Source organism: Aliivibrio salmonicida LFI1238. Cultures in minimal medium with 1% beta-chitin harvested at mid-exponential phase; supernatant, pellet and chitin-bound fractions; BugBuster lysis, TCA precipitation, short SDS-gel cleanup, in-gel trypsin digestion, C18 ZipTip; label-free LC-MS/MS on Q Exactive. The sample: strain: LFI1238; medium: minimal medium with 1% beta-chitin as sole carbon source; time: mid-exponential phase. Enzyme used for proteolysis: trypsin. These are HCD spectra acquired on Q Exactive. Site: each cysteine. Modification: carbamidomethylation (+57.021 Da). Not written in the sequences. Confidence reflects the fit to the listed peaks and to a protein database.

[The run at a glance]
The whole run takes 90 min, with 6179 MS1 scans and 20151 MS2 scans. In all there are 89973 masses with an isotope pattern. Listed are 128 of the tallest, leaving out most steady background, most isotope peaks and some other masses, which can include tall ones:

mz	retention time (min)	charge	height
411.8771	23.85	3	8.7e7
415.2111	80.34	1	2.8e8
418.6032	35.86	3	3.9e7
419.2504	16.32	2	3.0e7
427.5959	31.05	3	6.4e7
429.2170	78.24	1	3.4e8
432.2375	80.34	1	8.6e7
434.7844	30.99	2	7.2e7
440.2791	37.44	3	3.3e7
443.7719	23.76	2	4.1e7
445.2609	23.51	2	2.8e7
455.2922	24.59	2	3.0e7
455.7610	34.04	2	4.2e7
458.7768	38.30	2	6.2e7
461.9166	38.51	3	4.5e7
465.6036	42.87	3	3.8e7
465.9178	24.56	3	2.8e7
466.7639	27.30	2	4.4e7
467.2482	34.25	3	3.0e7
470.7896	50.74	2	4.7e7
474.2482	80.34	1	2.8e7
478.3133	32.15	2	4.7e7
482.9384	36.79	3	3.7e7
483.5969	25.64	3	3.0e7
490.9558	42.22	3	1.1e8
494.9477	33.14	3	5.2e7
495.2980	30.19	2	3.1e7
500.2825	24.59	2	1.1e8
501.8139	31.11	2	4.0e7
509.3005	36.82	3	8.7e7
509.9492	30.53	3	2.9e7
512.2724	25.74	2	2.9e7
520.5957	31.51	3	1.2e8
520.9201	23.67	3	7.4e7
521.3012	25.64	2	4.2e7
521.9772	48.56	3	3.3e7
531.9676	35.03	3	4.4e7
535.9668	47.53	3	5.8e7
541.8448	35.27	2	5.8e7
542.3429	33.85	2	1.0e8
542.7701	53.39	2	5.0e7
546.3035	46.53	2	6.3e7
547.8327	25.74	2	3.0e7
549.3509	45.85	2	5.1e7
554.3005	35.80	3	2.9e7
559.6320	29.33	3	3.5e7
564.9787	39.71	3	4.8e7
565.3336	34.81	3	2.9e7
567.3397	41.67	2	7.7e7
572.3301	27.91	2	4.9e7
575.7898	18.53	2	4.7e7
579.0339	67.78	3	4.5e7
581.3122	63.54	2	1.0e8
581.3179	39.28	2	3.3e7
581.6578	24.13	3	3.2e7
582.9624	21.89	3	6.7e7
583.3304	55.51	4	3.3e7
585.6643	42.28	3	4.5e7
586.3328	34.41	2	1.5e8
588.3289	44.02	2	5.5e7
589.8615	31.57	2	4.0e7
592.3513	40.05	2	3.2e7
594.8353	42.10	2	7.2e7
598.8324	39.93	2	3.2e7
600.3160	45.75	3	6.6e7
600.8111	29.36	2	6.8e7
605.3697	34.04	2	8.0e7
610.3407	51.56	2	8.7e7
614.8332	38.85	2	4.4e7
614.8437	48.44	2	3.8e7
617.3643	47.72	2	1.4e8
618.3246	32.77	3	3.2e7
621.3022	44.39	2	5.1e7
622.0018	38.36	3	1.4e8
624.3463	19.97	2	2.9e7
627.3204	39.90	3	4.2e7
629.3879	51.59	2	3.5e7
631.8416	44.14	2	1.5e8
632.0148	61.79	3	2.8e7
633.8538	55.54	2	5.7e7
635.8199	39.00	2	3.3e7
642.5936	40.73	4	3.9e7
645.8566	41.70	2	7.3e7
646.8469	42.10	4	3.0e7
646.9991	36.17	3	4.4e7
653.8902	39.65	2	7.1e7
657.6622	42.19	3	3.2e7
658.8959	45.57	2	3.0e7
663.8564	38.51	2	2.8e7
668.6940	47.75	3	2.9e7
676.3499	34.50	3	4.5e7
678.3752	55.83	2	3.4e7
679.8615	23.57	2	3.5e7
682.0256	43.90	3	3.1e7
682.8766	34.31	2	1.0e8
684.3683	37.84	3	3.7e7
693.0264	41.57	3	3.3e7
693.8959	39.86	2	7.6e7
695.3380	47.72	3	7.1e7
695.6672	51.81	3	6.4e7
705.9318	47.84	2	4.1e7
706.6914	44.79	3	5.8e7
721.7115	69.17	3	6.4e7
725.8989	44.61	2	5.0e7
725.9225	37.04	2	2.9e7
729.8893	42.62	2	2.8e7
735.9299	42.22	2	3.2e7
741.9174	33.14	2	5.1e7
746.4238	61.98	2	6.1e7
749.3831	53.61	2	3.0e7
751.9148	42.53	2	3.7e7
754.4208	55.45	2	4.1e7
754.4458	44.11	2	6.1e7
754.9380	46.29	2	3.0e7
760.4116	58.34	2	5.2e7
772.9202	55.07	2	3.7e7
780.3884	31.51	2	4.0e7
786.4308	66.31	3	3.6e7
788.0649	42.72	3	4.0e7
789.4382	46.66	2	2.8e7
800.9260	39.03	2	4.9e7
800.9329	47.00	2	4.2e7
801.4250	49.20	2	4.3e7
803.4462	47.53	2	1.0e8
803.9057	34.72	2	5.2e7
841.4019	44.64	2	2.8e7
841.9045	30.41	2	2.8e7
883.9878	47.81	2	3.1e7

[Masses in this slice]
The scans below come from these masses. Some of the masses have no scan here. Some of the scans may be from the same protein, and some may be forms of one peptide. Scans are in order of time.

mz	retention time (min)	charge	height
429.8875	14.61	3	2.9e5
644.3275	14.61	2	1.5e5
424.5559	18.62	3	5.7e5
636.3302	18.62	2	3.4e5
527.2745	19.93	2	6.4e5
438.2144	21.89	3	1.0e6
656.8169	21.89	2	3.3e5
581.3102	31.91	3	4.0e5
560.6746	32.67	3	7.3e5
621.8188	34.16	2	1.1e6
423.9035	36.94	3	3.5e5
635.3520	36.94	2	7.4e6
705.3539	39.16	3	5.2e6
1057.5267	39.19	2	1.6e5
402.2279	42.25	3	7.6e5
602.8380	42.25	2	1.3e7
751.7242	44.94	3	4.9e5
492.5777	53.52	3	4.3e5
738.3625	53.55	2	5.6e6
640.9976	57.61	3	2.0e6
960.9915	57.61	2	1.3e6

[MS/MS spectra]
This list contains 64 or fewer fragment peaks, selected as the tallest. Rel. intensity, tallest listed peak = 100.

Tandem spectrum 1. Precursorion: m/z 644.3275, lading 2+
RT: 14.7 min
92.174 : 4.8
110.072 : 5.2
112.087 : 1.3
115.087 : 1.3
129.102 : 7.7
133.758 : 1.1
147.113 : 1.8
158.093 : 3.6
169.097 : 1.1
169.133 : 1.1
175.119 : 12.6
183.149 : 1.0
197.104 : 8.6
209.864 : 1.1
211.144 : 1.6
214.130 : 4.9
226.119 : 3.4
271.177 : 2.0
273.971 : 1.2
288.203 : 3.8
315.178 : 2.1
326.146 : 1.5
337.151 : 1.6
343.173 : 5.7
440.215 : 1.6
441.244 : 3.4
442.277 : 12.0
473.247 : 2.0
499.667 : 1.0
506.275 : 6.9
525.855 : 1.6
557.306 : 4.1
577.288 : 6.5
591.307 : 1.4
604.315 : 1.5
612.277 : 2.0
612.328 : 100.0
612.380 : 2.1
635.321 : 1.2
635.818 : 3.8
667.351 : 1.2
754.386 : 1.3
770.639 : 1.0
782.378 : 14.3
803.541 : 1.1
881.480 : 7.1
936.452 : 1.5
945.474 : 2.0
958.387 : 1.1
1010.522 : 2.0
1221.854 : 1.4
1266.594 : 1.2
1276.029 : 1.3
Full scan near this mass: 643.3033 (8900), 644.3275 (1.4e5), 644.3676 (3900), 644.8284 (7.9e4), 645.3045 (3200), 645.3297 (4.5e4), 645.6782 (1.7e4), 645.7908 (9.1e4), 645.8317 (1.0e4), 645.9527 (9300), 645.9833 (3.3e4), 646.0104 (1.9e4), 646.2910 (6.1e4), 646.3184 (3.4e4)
Interpreted peaks:
175.12  y(1) +R
288.20  y(2) +L
506.28  y(4) +AM(ox)
945.47  y(8)
473.25  y(8)++
214.13  b(2) +GR
343.17  b(3) +E
667.35  b(6) +PQV
782.38  b(7) +D
158.09  y(1)-NH3
271.18  y(2)-NH3
442.28  y(4)-CH4SO
557.31  y(5)-CH4SO
881.48  y(8)-CH4SO
441.24  y(8)-CH4SO++
1010.52  y(9)-CH4SO
197.10  b(2)-NH3
326.15  b(3)-NH3
936.45  b(9)-CH4SO
315.18  a(3)
754.39  a(7)
612.33  precursor-CH4SO++
635.32  precursor-H2O++
635.82  precursor-NH3++
440.22  PQVD internal
112.09  R-NH3 immonium
ID: GREPQVDAM(ox)LR
Reliability: 99%
Other candidates: none
Source protein: oligopeptidase A (prlC, B6EP81)

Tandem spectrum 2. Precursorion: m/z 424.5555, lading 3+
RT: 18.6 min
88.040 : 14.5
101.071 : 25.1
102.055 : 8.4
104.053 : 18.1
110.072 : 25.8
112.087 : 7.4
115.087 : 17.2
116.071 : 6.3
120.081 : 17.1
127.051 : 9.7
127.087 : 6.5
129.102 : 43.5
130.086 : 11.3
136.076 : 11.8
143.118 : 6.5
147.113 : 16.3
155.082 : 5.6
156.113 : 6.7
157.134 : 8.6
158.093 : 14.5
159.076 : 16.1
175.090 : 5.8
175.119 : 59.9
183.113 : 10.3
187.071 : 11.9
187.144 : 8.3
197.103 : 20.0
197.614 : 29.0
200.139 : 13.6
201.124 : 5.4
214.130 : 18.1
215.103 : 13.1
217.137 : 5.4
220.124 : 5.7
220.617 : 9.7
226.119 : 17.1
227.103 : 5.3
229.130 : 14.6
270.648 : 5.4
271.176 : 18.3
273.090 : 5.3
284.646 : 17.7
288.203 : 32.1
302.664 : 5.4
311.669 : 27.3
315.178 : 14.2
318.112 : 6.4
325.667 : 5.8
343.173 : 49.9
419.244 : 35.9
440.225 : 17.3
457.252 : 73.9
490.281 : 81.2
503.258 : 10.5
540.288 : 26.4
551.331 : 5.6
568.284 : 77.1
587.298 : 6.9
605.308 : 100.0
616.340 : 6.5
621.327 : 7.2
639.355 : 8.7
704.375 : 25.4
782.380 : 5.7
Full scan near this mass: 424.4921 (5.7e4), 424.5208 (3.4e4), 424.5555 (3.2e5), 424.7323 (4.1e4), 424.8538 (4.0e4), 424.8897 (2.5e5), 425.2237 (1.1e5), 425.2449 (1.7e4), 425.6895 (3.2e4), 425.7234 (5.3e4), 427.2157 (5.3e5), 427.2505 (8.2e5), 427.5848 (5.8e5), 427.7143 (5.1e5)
Relative to scan 1, the neutral mass is about 16.00 Da lighter. Recurring here: scan 1's b(2), b(3), b(7), y(1) and y(2). Shifted by that mass: scan 1's y(4) to 490.28.
Interpreted peaks:
175.12  y(1) +R
288.20  y(2) +L
419.24  y(3) +M
490.28  y(4) +A
605.31  y(5) +D
704.38  y(6) +V
214.13  b(2) +GR
343.17  b(3) +E
440.23  b(4) +P
220.62  b(4)++
568.28  b(5) +Q
284.65  b(5)++
782.38  b(7) +VD
158.09  y(1)-NH3
271.18  y(2)-NH3
587.30  y(5)-H2O
197.10  b(2)-NH3
325.67  b(6)-NH3++
315.18  a(3)
540.29  a(5)
159.08  DA-CO internal
187.07  DA internal
215.10  VD internal
226.12  PQ internal
227.10  EP internal
318.11  DAM internal
88.04  D immonium
101.07  Q immonium
102.06  E immonium
104.05  M immonium
112.09  R-NH3 immonium
ID: GREPQVDAMLR
Reliability: 99%
Other candidates: none
Source protein: oligopeptidase A (prlC, B6EP81)

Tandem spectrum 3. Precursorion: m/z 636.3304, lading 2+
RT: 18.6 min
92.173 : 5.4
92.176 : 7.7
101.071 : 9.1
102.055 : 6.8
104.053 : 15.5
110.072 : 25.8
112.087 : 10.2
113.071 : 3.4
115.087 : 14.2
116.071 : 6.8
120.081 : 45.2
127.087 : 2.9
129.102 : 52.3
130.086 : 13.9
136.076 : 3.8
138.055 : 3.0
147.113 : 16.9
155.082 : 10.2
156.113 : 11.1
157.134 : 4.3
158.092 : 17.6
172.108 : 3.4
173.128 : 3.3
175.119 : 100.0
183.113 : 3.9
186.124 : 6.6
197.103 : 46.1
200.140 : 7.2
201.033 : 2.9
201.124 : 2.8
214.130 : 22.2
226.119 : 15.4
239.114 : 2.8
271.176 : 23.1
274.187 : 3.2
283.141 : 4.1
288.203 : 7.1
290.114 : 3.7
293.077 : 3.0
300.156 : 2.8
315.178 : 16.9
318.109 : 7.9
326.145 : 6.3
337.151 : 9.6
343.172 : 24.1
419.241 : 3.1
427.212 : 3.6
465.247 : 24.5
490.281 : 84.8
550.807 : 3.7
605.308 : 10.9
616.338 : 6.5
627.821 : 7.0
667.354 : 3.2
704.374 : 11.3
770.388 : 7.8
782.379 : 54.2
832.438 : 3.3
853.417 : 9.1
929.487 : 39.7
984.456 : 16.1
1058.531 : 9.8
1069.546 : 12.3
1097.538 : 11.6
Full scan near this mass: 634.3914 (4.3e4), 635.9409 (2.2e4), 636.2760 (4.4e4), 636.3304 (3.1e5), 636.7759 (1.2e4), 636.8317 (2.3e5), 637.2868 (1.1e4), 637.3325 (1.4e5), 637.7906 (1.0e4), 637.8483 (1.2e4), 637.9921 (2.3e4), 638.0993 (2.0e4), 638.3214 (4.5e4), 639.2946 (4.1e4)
Same neutral mass as scan 2, in a different charge state and at about the same time. The peaks in common include scan 2's b(3), b(7), y(1), y(2), y(3), y(4), y(5) and y(6).
Interpreted peaks:
175.12  y(1) +R
288.20  y(2) +L
419.24  y(3) +M
490.28  y(4) +A
605.31  y(5) +D
704.37  y(6) +V
832.44  y(7) +Q
929.49  y(8) +P
465.25  y(8)++
1058.53  y(9) +E
214.13  b(2) +GR
343.17  b(3) +E
667.35  b(6) +PQV
782.38  b(7) +D
853.42  b(8) +A
427.21  b(8)++
984.46  b(9) +M
1097.54  b(10) +L
158.09  y(1)-NH3
271.18  y(2)-NH3
197.10  b(2)-NH3
326.15  b(3)-NH3
315.18  a(3)
1069.55  a(10)
627.82  precursor-NH3++
226.12  PQ internal
318.11  DAM internal
101.07  Q immonium
102.06  E immonium
104.05  M immonium
112.09  R-NH3 immonium
ID: GREPQVDAMLR
Reliability: 99%
Other candidates: none
Source protein: oligopeptidase A (prlC, B6EP81)

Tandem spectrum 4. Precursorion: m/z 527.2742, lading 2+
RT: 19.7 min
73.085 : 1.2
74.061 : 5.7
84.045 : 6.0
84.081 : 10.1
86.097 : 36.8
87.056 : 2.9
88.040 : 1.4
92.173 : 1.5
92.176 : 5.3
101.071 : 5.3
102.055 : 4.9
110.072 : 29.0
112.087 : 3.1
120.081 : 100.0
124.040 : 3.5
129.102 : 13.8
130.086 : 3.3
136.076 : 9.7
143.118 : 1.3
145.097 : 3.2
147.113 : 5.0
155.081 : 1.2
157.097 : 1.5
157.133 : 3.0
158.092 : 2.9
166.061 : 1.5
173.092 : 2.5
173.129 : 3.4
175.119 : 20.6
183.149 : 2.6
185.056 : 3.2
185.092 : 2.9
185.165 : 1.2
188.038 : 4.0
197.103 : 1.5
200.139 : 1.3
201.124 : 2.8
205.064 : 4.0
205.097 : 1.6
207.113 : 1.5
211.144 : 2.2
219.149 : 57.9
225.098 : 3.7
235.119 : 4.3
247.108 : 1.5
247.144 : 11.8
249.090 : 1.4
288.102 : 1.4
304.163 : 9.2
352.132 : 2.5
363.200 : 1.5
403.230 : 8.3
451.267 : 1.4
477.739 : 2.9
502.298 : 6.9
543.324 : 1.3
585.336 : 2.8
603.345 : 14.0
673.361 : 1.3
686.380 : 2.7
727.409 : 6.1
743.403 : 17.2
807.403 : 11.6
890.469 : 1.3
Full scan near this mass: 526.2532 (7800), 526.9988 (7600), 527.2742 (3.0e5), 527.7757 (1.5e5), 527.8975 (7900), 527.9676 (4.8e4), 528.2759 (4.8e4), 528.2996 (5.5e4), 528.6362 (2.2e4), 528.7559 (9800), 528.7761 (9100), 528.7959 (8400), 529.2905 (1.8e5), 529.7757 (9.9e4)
Interpreted peaks:
175.12  y(1) +R
403.23  y(3) +VE
502.30  y(4) +V
603.35  y(5) +T
807.40  y(7) +GM(ox)
477.74  y(8)++ +F
247.14  b(2) +VF
304.16  b(3) +G
158.09  y(1)-NH3
585.34  y(5)-H2O
686.38  y(6)-CH4SO
743.40  y(7)-CH4SO
890.47  y(8)-CH4SO
219.15  a(2)
173.13  TV-CO internal
201.12  TV internal
205.06  GM(ox) internal
205.10  FG internal
249.09  M(ox)T internal
352.13  FGM(ox) internal
74.06  T immonium
84.05  E-H2O immonium
102.06  E immonium
112.09  R-NH3 immonium
120.08  F immonium
ID: VFGM(ox)TVVER
Reliability: 99%
Other candidates: none
Source protein: oligopeptidase A (prlC, B6EP81)

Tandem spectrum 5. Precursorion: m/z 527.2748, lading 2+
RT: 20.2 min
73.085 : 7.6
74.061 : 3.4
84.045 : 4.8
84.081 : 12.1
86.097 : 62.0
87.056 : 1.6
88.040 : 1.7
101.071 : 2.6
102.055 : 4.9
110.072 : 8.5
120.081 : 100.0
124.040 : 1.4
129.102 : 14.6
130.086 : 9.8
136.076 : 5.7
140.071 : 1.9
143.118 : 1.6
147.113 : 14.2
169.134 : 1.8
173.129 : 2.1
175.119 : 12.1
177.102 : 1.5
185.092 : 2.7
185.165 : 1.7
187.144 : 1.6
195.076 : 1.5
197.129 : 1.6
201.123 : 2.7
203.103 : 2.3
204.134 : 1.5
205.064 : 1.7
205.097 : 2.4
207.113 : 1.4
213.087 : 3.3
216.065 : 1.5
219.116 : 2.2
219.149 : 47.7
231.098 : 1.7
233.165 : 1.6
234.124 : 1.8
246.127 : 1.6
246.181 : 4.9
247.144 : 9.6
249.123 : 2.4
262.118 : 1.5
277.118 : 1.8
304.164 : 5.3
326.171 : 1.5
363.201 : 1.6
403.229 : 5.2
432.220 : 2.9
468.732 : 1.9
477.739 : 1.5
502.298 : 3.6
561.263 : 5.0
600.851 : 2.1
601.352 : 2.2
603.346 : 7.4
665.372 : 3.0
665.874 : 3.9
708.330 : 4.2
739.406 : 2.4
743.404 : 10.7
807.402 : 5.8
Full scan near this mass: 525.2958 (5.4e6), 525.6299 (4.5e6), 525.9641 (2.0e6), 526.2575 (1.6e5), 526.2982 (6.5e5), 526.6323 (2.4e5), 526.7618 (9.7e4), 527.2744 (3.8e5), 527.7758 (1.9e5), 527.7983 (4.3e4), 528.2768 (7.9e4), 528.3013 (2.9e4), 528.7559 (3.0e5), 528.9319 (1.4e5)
The same precursor as scan 4 and at about the same time. The peaks in common include scan 4's b(2), b(3), y(1), y(3), y(4), y(5), y(7) and y(8)++.
Interpreted peaks:
175.12  y(1) +R
403.23  y(3) +VE
502.30  y(4) +V
603.35  y(5) +T
807.40  y(7) +GM(ox)
477.74  y(8)++ +F
247.14  b(2) +VF
304.16  b(3) +G
743.40  y(7)-CH4SO
468.73  y(8)-H2O++
219.15  a(2)
173.13  TV-CO internal
177.10  FG-CO internal
201.12  TV internal
205.06  GM(ox) internal
205.10  FG internal
74.06  T immonium
84.05  E-H2O immonium
102.06  E immonium
120.08  F immonium
ID: VFGM(ox)TVVER
Reliability: 99%
Other candidates: none
Source protein: oligopeptidase A (prlC, B6EP81)

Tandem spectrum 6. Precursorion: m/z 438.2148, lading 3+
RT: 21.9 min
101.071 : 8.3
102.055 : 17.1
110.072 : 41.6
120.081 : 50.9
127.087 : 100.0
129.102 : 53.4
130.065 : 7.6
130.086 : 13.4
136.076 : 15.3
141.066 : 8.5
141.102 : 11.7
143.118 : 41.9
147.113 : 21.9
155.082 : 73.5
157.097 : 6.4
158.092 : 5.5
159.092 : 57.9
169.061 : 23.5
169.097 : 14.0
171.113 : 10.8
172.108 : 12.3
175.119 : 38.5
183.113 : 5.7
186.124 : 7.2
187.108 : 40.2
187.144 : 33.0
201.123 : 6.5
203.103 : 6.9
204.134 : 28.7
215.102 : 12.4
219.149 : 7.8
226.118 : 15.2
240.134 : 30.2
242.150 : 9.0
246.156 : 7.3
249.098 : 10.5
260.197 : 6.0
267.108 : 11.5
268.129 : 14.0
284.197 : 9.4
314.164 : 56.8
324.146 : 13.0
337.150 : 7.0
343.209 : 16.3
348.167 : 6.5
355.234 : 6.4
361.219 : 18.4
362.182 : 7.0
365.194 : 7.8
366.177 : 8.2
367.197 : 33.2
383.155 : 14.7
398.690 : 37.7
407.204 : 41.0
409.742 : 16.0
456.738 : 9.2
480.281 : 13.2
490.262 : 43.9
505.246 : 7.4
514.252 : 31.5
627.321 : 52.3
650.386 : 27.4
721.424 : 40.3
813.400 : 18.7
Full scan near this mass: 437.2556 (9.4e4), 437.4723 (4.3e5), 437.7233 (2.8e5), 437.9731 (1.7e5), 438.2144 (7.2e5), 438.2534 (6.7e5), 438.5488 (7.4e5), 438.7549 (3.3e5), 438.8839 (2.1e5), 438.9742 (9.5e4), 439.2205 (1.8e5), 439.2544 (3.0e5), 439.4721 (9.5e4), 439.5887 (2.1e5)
Interpreted peaks:
175.12  y(1) +R
361.22  y(3) +SV
490.26  y(4) +E
627.32  y(5) +H
314.16  y(5)++
813.40  y(6) +W
407.20  y(6)++
456.74  y(7)++ +V
514.25  y(8)++ +D
158.09  y(1)-NH3
343.21  y(3)-H2O
172.11  y(3)-H2O++
398.69  y(6)-NH3++
505.25  y(8)-H2O++
169.06  b(2)-H2O
268.13  b(3)-H2O
383.16  b(4)-H2O
102.06  a(1)
110.07  H immonium
159.09  W immonium
ID: EGVDVWHESVR
Reliability: 99%
Other candidates: none
Source protein: oligopeptidase A (prlC, B6EP81)

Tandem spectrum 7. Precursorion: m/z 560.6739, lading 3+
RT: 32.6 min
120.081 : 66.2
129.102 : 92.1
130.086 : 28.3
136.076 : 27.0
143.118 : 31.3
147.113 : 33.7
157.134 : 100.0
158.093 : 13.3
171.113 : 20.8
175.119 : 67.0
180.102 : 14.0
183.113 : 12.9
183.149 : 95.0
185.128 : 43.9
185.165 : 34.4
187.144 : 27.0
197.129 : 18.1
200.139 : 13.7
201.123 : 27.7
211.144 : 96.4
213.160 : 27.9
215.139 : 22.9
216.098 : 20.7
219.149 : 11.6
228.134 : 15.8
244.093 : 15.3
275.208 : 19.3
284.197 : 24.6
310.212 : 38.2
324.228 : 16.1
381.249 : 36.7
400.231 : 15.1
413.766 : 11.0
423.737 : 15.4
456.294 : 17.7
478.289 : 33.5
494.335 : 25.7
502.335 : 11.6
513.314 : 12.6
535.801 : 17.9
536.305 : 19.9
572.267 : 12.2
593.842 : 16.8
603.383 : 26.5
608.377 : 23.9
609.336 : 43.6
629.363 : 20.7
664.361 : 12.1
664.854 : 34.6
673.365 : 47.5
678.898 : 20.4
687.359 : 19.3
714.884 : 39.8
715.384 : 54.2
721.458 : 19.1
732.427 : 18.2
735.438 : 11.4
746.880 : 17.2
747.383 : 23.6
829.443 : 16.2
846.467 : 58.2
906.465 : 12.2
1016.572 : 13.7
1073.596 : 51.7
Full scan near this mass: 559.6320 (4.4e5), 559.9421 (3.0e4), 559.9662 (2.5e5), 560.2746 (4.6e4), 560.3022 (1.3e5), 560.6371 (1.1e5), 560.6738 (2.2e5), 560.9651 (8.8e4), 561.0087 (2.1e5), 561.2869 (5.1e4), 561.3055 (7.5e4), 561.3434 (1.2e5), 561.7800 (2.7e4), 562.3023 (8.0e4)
Interpreted peaks:
147.11  y(1) +K
275.21  y(2) +K
502.34  y(4) +NI
603.38  y(5) +T
732.43  y(6) +E
846.47  y(7) +N
423.74  y(7)++
1016.57  y(9) +GI
1073.60  y(10) +G
593.84  y(11)++ +I
629.36  y(12)++ +A
678.90  y(13)++ +V
735.44  y(14)++ +L
211.14  b(2) +LP
324.23  b(3) +L
494.34  b(5) +VA
721.46  b(8) +IGG
129.10  y(1)-H2O
130.09  y(1)-NH3
829.44  y(7)-NH3
183.15  a(2)
228.13  IGG internal
284.20  LVA internal
310.21  PLV internal
381.25  PLVA internal
ID: LPLVAIGGINETNIKK
Reliability: 99%
Other candidates: none
Source protein: Thiamine-phosphate synthase (thiE, B6ERB5)

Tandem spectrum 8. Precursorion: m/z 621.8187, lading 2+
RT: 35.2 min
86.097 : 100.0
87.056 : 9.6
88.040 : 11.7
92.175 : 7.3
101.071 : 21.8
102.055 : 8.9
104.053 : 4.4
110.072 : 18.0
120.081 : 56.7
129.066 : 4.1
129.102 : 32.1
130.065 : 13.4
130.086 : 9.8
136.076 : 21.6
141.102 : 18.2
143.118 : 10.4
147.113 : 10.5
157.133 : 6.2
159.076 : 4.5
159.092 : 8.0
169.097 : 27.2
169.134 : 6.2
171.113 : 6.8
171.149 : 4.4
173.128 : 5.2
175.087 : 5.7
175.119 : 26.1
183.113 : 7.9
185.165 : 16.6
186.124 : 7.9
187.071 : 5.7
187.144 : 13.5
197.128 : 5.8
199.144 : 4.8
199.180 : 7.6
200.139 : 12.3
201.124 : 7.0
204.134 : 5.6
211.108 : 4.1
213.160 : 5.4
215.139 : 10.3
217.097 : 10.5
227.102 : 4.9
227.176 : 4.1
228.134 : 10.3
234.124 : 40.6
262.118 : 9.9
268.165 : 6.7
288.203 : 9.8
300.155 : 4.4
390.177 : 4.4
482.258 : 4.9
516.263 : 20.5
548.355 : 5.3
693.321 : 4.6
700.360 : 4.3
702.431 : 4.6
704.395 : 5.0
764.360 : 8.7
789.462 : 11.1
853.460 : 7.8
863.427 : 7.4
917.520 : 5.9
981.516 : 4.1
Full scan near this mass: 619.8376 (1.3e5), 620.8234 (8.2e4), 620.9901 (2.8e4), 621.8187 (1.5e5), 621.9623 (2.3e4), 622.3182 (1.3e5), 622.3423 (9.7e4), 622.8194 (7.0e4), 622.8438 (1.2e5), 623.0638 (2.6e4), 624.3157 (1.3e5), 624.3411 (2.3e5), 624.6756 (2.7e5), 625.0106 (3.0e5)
Interpreted peaks:
175.12  y(1) +R
288.20  y(2) +L
548.36  y(4) +FI
853.46  y(7) +SAM(ox)
981.52  y(8) +Q
262.12  b(2) +NF
390.18  b(3) +Q
702.43  y(6)-CH4SO
789.46  y(7)-CH4SO
917.52  y(8)-CH4SO
482.26  y(8)-H2O++
87.06  a(1)
234.12  a(2)
86.10  L/I immonium
101.07  Q immonium
104.05  M immonium
120.08  F immonium
ID: NFQSAM(ox)FILR
Reliability: 99%
Other candidates: none
Source protein: oligopeptidase A (prlC, B6EP81)

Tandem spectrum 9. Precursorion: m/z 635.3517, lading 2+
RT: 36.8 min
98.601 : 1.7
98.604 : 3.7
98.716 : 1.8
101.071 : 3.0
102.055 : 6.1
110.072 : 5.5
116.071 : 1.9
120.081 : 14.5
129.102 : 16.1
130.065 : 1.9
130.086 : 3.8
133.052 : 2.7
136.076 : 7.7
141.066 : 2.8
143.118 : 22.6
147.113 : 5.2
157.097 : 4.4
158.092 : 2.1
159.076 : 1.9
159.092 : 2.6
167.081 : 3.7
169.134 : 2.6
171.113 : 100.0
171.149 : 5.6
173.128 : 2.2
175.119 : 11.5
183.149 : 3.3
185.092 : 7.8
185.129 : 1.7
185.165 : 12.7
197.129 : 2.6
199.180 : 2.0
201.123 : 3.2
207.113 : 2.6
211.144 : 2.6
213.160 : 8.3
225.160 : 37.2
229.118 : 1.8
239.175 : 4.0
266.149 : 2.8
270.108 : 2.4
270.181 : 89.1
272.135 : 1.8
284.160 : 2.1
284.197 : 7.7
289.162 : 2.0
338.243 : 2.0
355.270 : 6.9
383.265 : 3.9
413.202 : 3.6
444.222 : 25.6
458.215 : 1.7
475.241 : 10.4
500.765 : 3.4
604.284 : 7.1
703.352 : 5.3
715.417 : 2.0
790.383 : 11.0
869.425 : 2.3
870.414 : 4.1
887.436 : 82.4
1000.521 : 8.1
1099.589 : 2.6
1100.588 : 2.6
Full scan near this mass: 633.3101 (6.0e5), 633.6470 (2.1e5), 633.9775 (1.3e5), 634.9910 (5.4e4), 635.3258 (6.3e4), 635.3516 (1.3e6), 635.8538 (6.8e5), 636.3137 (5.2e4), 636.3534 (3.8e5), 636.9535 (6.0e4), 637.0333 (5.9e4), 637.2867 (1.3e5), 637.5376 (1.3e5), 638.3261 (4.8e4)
Interpreted peaks:
175.12  y(1) +R
289.16  y(2) +N
475.24  y(3) +W
604.28  y(4) +E
703.35  y(5) +V
790.38  y(6) +S
887.44  y(7) +P
444.22  y(7)++
1000.52  y(8) +L
500.77  y(8)++
1099.59  y(9) +V
171.11  b(2) +VA
270.18  b(3) +V
383.27  b(4) +L
158.09  y(1)-NH3
272.14  y(2)-NH3
458.22  y(3)-NH3
869.43  y(7)-H2O
870.41  y(7)-NH3
143.12  a(2)
355.27  a(4)
157.10  PS-CO internal
167.08  PS-H2O internal
183.15  LP-CO internal
185.09  PS internal
185.17  VL-CO internal
201.12  VE-CO internal
211.14  LP internal
213.16  VL internal
229.12  VE internal
266.15  PSV-H2O internal
284.16  PSV internal
284.20  AVL internal
413.20  PSVE internal
102.06  E immonium
159.09  W immonium
1100.59  y(9) iso1
ID: VAVLPSVEWNR
Reliability: 99%
Other candidates: none
Source protein: oligopeptidase A (prlC, B6EP81)

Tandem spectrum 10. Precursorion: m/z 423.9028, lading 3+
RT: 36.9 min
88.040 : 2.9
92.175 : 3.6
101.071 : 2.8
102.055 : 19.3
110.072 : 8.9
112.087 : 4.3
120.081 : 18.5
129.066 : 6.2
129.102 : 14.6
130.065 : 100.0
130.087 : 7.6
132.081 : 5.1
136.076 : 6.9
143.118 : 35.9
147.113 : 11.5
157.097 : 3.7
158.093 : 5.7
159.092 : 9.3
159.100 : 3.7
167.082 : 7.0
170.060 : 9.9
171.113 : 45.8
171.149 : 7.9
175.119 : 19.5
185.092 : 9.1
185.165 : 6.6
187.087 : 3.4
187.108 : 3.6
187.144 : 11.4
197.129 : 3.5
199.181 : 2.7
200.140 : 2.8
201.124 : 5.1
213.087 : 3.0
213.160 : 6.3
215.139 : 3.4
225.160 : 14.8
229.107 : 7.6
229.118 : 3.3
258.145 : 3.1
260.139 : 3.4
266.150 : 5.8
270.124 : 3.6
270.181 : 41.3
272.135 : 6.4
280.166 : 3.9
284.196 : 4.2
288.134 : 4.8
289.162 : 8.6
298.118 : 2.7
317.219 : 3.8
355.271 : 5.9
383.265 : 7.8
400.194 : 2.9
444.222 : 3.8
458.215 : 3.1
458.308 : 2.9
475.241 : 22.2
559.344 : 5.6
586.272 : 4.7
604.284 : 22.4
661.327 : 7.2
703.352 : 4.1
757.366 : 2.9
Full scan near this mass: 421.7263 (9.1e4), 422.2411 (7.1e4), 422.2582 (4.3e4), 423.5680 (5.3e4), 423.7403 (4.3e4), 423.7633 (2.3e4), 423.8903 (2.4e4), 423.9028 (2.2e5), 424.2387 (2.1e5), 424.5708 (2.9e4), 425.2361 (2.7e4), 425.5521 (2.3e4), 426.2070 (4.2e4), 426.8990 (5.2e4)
The same neutral mass as scan 9, at another charge and at about the same time. The peaks in common include scan 9's b(3), b(4), y(1), y(2), y(3), y(4), y(5) and y(7)++.
Interpreted peaks:
175.12  y(1) +R
289.16  y(2) +N
475.24  y(3) +W
604.28  y(4) +E
703.35  y(5) +V
444.22  y(7)++ +PS
171.11  b(2) +VA
270.18  b(3) +V
383.27  b(4) +L
158.09  y(1)-NH3
272.14  y(2)-NH3
458.22  y(3)-NH3
586.27  y(4)-H2O
143.12  a(2)
355.27  a(4)
284.20  AVL internal
102.06  E immonium
112.09  R-NH3 immonium
159.09  W immonium
ID: VAVLPSVEWNR
Reliability: 99%
Other candidates: none
Source protein: oligopeptidase A (prlC, B6EP81)

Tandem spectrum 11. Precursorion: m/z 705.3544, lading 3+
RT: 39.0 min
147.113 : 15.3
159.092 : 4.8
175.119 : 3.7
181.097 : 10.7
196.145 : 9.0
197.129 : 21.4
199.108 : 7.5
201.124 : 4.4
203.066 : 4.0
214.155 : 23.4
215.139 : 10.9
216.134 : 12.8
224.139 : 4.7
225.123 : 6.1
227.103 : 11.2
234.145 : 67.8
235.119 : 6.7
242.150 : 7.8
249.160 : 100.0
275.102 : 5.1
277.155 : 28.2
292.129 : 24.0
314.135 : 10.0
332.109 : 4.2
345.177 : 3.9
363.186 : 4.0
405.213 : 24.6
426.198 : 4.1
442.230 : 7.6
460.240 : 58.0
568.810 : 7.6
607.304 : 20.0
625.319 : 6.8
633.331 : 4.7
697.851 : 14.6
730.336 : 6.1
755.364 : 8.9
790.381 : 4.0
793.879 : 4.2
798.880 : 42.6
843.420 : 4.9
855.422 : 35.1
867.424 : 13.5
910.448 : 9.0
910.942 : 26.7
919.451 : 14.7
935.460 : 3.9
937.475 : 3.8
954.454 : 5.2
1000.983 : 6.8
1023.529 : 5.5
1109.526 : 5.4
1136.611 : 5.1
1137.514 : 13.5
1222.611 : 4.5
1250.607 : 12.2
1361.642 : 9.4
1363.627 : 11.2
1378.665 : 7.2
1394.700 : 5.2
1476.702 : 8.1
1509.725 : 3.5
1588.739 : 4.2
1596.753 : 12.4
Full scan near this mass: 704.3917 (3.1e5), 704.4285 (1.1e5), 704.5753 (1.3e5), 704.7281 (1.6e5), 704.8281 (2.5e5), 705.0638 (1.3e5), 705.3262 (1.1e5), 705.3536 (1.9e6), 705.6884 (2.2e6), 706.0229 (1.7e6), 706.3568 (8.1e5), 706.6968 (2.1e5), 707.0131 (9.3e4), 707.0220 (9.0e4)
Interpreted peaks:
147.11  y(1) +K
234.15  y(2) +S
363.19  y(3) +E
460.24  y(4) +P
607.30  y(5) +F
867.42  y(7) +PY
1023.53  y(8) +R
1136.61  y(9) +L
568.81  y(9)++
633.33  y(10)++ +E
1394.70  y(11) +E
697.85  y(11)++
1509.73  y(12) +D
755.36  y(12)++
1596.75  y(13) +S
798.88  y(13)++
855.42  y(14)++ +I
919.45  y(15)++ +Q
1000.98  y(16)++ +Y
277.16  b(2) +LY
405.21  b(3) +Q
216.13  y(2)-H2O
345.18  y(3)-H2O
442.23  y(4)-H2O
910.45  y(15)-H2O++
910.94  y(15)-NH3++
249.16  a(2)
199.11  PE-CO internal
201.12  IS internal
203.07  SD internal
214.16  QI-CO internal
227.10  PE internal
242.15  QI internal
292.13  YQ internal
314.14  PES internal
332.11  SDE internal
ID: LYQISDEELRPYFPESK
Reliability: 99%
Other candidates: none
Source protein: oligopeptidase A (prlC, B6EP81)

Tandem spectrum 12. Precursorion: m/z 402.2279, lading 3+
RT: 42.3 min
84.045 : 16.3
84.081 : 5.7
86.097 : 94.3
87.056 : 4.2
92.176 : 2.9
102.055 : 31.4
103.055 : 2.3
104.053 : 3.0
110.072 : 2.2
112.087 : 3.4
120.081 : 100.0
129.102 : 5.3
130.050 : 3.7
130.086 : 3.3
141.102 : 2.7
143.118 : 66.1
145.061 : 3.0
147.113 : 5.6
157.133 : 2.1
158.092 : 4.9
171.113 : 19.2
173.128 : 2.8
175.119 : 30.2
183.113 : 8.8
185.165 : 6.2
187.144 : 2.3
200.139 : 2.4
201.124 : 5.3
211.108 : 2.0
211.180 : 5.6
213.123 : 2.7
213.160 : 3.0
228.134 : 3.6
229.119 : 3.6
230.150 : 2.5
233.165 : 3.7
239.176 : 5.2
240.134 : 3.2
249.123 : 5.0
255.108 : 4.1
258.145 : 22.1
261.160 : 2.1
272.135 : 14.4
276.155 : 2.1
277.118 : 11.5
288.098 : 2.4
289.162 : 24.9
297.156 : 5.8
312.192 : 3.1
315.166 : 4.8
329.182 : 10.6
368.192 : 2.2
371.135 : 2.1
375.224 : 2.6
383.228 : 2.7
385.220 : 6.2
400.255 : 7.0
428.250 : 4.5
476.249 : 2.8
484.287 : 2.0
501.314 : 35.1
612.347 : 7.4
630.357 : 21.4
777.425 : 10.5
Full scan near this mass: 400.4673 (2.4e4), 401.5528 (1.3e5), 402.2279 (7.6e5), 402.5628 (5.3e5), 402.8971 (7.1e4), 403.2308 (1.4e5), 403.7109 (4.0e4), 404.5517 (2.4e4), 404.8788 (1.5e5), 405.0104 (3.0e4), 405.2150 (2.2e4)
Interpreted peaks:
175.12  y(1) +R
289.16  y(2) +N
501.31  y(4) +VL
630.36  y(5) +E
777.43  y(6) +F
171.11  b(2) +AV
258.15  b(3) +S
315.17  b(4) +G
428.25  b(5) +L
158.09  y(1)-NH3
272.14  y(2)-NH3
385.22  y(3)-NH3
484.29  y(4)-NH3
612.35  y(5)-H2O
240.13  b(3)-H2O
297.16  b(4)-H2O
143.12  a(2)
230.15  a(3)
400.26  a(5)
145.06  SG internal
185.17  VL-CO internal
200.14  LN-CO internal
201.12  EV-CO internal
211.11  EV-H2O internal
213.16  VL internal
228.13  LN internal
229.12  EV internal
233.17  LF-CO internal
249.12  FE-CO internal
261.16  LF internal
277.12  FE internal
84.05  E-H2O immonium
86.10  L/I immonium
87.06  N immonium
102.06  E immonium
112.09  R-NH3 immonium
120.08  F immonium
ID: AVSGLFEVLNR
Reliability: 99%
Other candidates: none
Source protein: oligopeptidase A (prlC, B6EP81)

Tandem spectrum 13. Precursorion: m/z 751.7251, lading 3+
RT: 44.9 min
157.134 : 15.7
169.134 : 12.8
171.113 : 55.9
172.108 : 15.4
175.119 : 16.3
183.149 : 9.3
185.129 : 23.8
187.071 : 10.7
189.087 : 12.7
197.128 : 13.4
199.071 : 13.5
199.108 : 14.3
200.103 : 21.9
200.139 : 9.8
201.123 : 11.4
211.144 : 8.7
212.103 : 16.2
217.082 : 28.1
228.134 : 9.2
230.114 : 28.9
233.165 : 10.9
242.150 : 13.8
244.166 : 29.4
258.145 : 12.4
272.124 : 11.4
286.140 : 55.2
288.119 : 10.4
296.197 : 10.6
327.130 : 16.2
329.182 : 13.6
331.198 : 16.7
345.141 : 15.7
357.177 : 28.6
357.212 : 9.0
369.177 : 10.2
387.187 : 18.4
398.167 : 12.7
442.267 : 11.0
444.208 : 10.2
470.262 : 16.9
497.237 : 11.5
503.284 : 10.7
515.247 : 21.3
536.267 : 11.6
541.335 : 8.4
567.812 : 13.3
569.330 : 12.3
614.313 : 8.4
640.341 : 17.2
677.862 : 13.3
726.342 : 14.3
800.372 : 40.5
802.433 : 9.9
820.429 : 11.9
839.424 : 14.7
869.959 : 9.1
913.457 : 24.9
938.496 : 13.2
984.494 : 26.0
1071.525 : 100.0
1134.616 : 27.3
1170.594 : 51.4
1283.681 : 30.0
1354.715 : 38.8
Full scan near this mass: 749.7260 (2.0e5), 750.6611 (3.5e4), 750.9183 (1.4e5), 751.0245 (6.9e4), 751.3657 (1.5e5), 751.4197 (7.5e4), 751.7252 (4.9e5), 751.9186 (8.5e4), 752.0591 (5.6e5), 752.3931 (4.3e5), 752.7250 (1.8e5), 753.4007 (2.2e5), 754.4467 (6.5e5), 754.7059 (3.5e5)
Interpreted peaks:
244.17  y(2) +PK
331.20  y(3) +S
503.28  y(5) +AT
640.34  y(6) +H
800.37  y(7) +C
913.46  y(8) +I
984.49  y(9) +A
1071.53  y(10) +S
536.27  y(10)++
1170.59  y(11) +V
1283.68  y(12) +L
1354.72  y(13) +A
677.86  y(13)++
820.43  y(16)++ +DGI
869.96  y(17)++ +V
171.11  b(2) +VA
286.14  b(3) +D
387.19  b(4) +T
515.25  b(5) +Q
614.31  b(6) +V
369.18  b(4)-H2O
497.24  b(5)-H2O
258.15  a(3)
157.13  IA-CO internal
185.13  IA internal
187.07  AD internal
189.09  TS internal
199.07  DT-H2O internal
200.14  QV-CO internal
212.10  TQ-H2O internal
217.08  DT internal
228.13  QV internal
230.11  TQ internal
242.15  GIA internal
272.12  VDG internal
288.12  ADT internal
327.13  DTQ-H2O internal
329.18  TQV internal
345.14  DTQ internal
357.18  DGIA internal
444.21  DTQV internal
ID: VADTQVDGIALVSAICHATSPK
Reliability: 99%
Other candidates: none
Source protein: Thiamine-phosphate synthase (thiE, B6ERB5)

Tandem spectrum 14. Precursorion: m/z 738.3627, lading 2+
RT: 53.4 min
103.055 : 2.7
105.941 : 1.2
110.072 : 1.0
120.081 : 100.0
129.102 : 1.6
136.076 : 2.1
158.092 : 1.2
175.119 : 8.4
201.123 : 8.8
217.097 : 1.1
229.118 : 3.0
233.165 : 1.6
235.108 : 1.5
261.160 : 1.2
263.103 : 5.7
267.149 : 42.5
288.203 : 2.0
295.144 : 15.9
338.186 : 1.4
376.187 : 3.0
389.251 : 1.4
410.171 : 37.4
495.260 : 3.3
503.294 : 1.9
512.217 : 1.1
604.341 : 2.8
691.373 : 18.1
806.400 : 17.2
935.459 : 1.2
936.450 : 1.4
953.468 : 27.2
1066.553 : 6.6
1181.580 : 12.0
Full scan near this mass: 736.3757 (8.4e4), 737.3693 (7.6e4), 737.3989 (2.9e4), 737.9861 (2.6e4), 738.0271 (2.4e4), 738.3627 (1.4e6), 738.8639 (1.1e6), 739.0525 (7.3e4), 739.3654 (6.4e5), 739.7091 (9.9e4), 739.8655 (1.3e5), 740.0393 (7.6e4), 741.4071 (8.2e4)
Interpreted peaks:
175.12  y(1) +R
288.20  y(2) +L
389.25  y(3) +T
503.29  y(4) +N
604.34  y(5) +T
691.37  y(6) +S
806.40  y(7) +D
953.47  y(8) +F
1066.55  y(9) +I
1181.58  y(10) +D
295.14  b(2) +FF
410.17  b(3) +D
158.09  y(1)-NH3
935.46  y(8)-H2O
936.45  y(8)-NH3
267.15  a(2)
201.12  DI-CO internal
229.12  DI internal
233.17  IF-CO internal
235.11  FD-CO internal
261.16  IF internal
263.10  FD internal
376.19  FDI internal
120.08  F immonium
ID: FFDIFDSTNTLR
Reliability: 99%
Other candidates: none
Source protein: oligopeptidase A (prlC, B6EP81)

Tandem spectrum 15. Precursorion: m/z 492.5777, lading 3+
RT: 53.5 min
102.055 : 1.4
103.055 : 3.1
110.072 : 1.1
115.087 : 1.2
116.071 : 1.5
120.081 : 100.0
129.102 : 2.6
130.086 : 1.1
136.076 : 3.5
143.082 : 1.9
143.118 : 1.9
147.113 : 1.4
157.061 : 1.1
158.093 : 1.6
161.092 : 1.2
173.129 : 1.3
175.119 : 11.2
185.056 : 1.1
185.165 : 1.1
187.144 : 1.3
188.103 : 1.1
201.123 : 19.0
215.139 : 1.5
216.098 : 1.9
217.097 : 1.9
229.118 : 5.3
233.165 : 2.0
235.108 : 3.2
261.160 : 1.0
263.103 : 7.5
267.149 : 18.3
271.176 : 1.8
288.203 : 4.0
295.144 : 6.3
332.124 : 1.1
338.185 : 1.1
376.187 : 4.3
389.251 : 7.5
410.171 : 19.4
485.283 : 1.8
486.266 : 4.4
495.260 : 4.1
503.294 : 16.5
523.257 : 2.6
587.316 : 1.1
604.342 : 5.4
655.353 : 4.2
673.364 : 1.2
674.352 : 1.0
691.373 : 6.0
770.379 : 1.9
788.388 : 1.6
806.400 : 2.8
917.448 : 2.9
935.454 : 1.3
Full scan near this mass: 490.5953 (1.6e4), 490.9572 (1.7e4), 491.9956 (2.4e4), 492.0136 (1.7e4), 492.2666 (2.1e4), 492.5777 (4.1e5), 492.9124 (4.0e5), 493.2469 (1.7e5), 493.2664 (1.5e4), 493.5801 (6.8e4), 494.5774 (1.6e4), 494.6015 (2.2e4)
Same neutral mass as scan 14, in a different charge state and at about the same time. The peaks in common include scan 14's b(3), y(1), y(2), y(3), y(4), y(5), y(6) and y(7).
Interpreted peaks:
175.12  y(1) +R
288.20  y(2) +L
389.25  y(3) +T
503.29  y(4) +N
604.34  y(5) +T
691.37  y(6) +S
806.40  y(7) +D
295.14  b(2) +FF
410.17  b(3) +D
523.26  b(4) +I
158.09  y(1)-NH3
271.18  y(2)-NH3
485.28  y(4)-H2O
486.27  y(4)-NH3
587.32  y(5)-NH3
673.36  y(6)-H2O
674.35  y(6)-NH3
788.39  y(7)-H2O
935.45  y(8)-H2O
267.15  a(2)
495.26  a(4)
187.14  TL-CO internal
188.10  TN-CO internal
201.12  DI-CO internal
215.14  TL internal
216.10  TN internal
229.12  DI internal
233.17  IF-CO internal
235.11  FD-CO internal
261.16  IF internal
263.10  FD internal
376.19  FDI internal
120.08  F immonium
ID: FFDIFDSTNTLR
Reliability: 99%
Other candidates: none
Source protein: oligopeptidase A (prlC, B6EP81)

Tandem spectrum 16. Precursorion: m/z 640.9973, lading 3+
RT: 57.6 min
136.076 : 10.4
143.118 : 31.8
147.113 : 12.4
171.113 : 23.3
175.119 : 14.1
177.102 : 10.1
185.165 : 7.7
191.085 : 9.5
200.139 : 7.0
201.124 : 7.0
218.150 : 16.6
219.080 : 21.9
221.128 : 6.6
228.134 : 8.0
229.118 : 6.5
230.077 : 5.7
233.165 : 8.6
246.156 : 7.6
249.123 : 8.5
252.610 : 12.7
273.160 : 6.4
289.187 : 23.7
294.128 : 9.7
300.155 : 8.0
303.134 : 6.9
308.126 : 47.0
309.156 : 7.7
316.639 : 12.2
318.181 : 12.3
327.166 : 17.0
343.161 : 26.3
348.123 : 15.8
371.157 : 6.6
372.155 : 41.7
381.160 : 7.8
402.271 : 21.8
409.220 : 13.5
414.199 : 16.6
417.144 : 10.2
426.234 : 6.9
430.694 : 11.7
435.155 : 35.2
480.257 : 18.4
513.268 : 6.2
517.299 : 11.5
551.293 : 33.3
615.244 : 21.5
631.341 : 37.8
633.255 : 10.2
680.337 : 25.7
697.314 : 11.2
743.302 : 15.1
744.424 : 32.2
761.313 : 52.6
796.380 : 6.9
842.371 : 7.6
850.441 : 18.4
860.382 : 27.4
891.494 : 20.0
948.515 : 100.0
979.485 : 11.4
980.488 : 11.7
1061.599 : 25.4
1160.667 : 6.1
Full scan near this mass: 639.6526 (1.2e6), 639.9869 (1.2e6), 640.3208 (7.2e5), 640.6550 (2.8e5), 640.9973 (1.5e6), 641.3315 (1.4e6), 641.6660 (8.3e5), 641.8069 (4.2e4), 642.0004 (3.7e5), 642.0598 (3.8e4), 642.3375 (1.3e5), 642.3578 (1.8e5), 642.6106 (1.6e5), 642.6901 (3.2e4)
Interpreted peaks:
147.11  y(1) +K
218.15  y(2) +A
289.19  y(3) +A
402.27  y(4) +L
517.30  y(5) +D
631.34  y(6) +N
744.42  y(7) +L
891.49  y(8) +F
948.52  y(9) +G
1061.60  y(10) +L
1160.67  y(11) +V
219.08  b(2) +M(ox)A
348.12  b(3) +E
435.16  b(4) +S
633.26  b(6) +PT
761.31  b(7) +Q
860.38  b(8) +V
200.14  y(2)-H2O
201.12  y(2)-NH3
371.16  b(4)-CH4SO
417.14  b(4)-H2O
615.24  b(6)-H2O
697.31  b(7)-CH4SO
743.30  b(7)-H2O
796.38  b(8)-CH4SO
842.37  b(8)-H2O
191.09  a(2)
228.13  QV internal
229.12  DL internal
230.08  ND internal
300.16  DLA internal
309.16  PTQ-H2O internal
327.17  PTQ internal
343.16  LND internal
414.20  SPTQ internal
426.23  PTQV internal
ID: M(ox)AESPTQVLGFLNDLAAK
Reliability: 99%
Other candidates: none
Source protein: oligopeptidase A (prlC, B6EP81)
Probably mixed in: AVFTFDSAVEGLEAAYAR (3+, m/z 639.65): b(2) 171.11, y(1) 175.12, y(2) 246.16, b(3) 318.18, y(3) 409.22, y(4) 480.26, y(5) 551.29, y(6) 680.34, y(8) 850.44, y(9) 979.49

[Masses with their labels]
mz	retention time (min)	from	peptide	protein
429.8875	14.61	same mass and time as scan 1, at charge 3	GREPQVDAM(ox)LR	prlC
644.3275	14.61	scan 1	GREPQVDAM(ox)LR	prlC
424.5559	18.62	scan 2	GREPQVDAMLR	prlC
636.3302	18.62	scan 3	GREPQVDAMLR	prlC
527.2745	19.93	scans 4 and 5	VFGM(ox)TVVER	prlC
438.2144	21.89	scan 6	EGVDVWHESVR	prlC
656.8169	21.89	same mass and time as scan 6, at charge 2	EGVDVWHESVR	prlC
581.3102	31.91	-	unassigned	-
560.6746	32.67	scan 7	LPLVAIGGINETNIKK	thiE
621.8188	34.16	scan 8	NFQSAM(ox)FILR	prlC
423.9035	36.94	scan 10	VAVLPSVEWNR	prlC
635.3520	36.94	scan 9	VAVLPSVEWNR	prlC
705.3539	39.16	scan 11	LYQISDEELRPYFPESK	prlC
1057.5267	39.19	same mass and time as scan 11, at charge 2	LYQISDEELRPYFPESK	prlC
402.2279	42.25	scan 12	AVSGLFEVLNR	prlC
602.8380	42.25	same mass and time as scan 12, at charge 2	AVSGLFEVLNR	prlC
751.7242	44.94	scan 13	VADTQVDGIALVSAICHATSPK	thiE
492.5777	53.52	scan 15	FFDIFDSTNTLR	prlC
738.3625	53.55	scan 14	FFDIFDSTNTLR	prlC
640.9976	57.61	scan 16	M(ox)AESPTQVLGFLNDLAAK	prlC
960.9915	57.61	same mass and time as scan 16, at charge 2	M(ox)AESPTQVLGFLNDLAAK	prlC

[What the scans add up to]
- Scans 1, 2, 3, 4, 5, 6, 8, 9, 10, 11, 12, 14, 15 and 16: 9 peptides of oligopeptidase A (prlC, B6EP81). These scans cover residues 287-304, 345-404, 541-550, 584-594 and 664-674 of its 680 residues.
- Scans 7 and 13: 2 peptides of Thiamine-phosphate synthase (thiE, B6ERB5). These scans cover residues 157-194 of its 206 residues.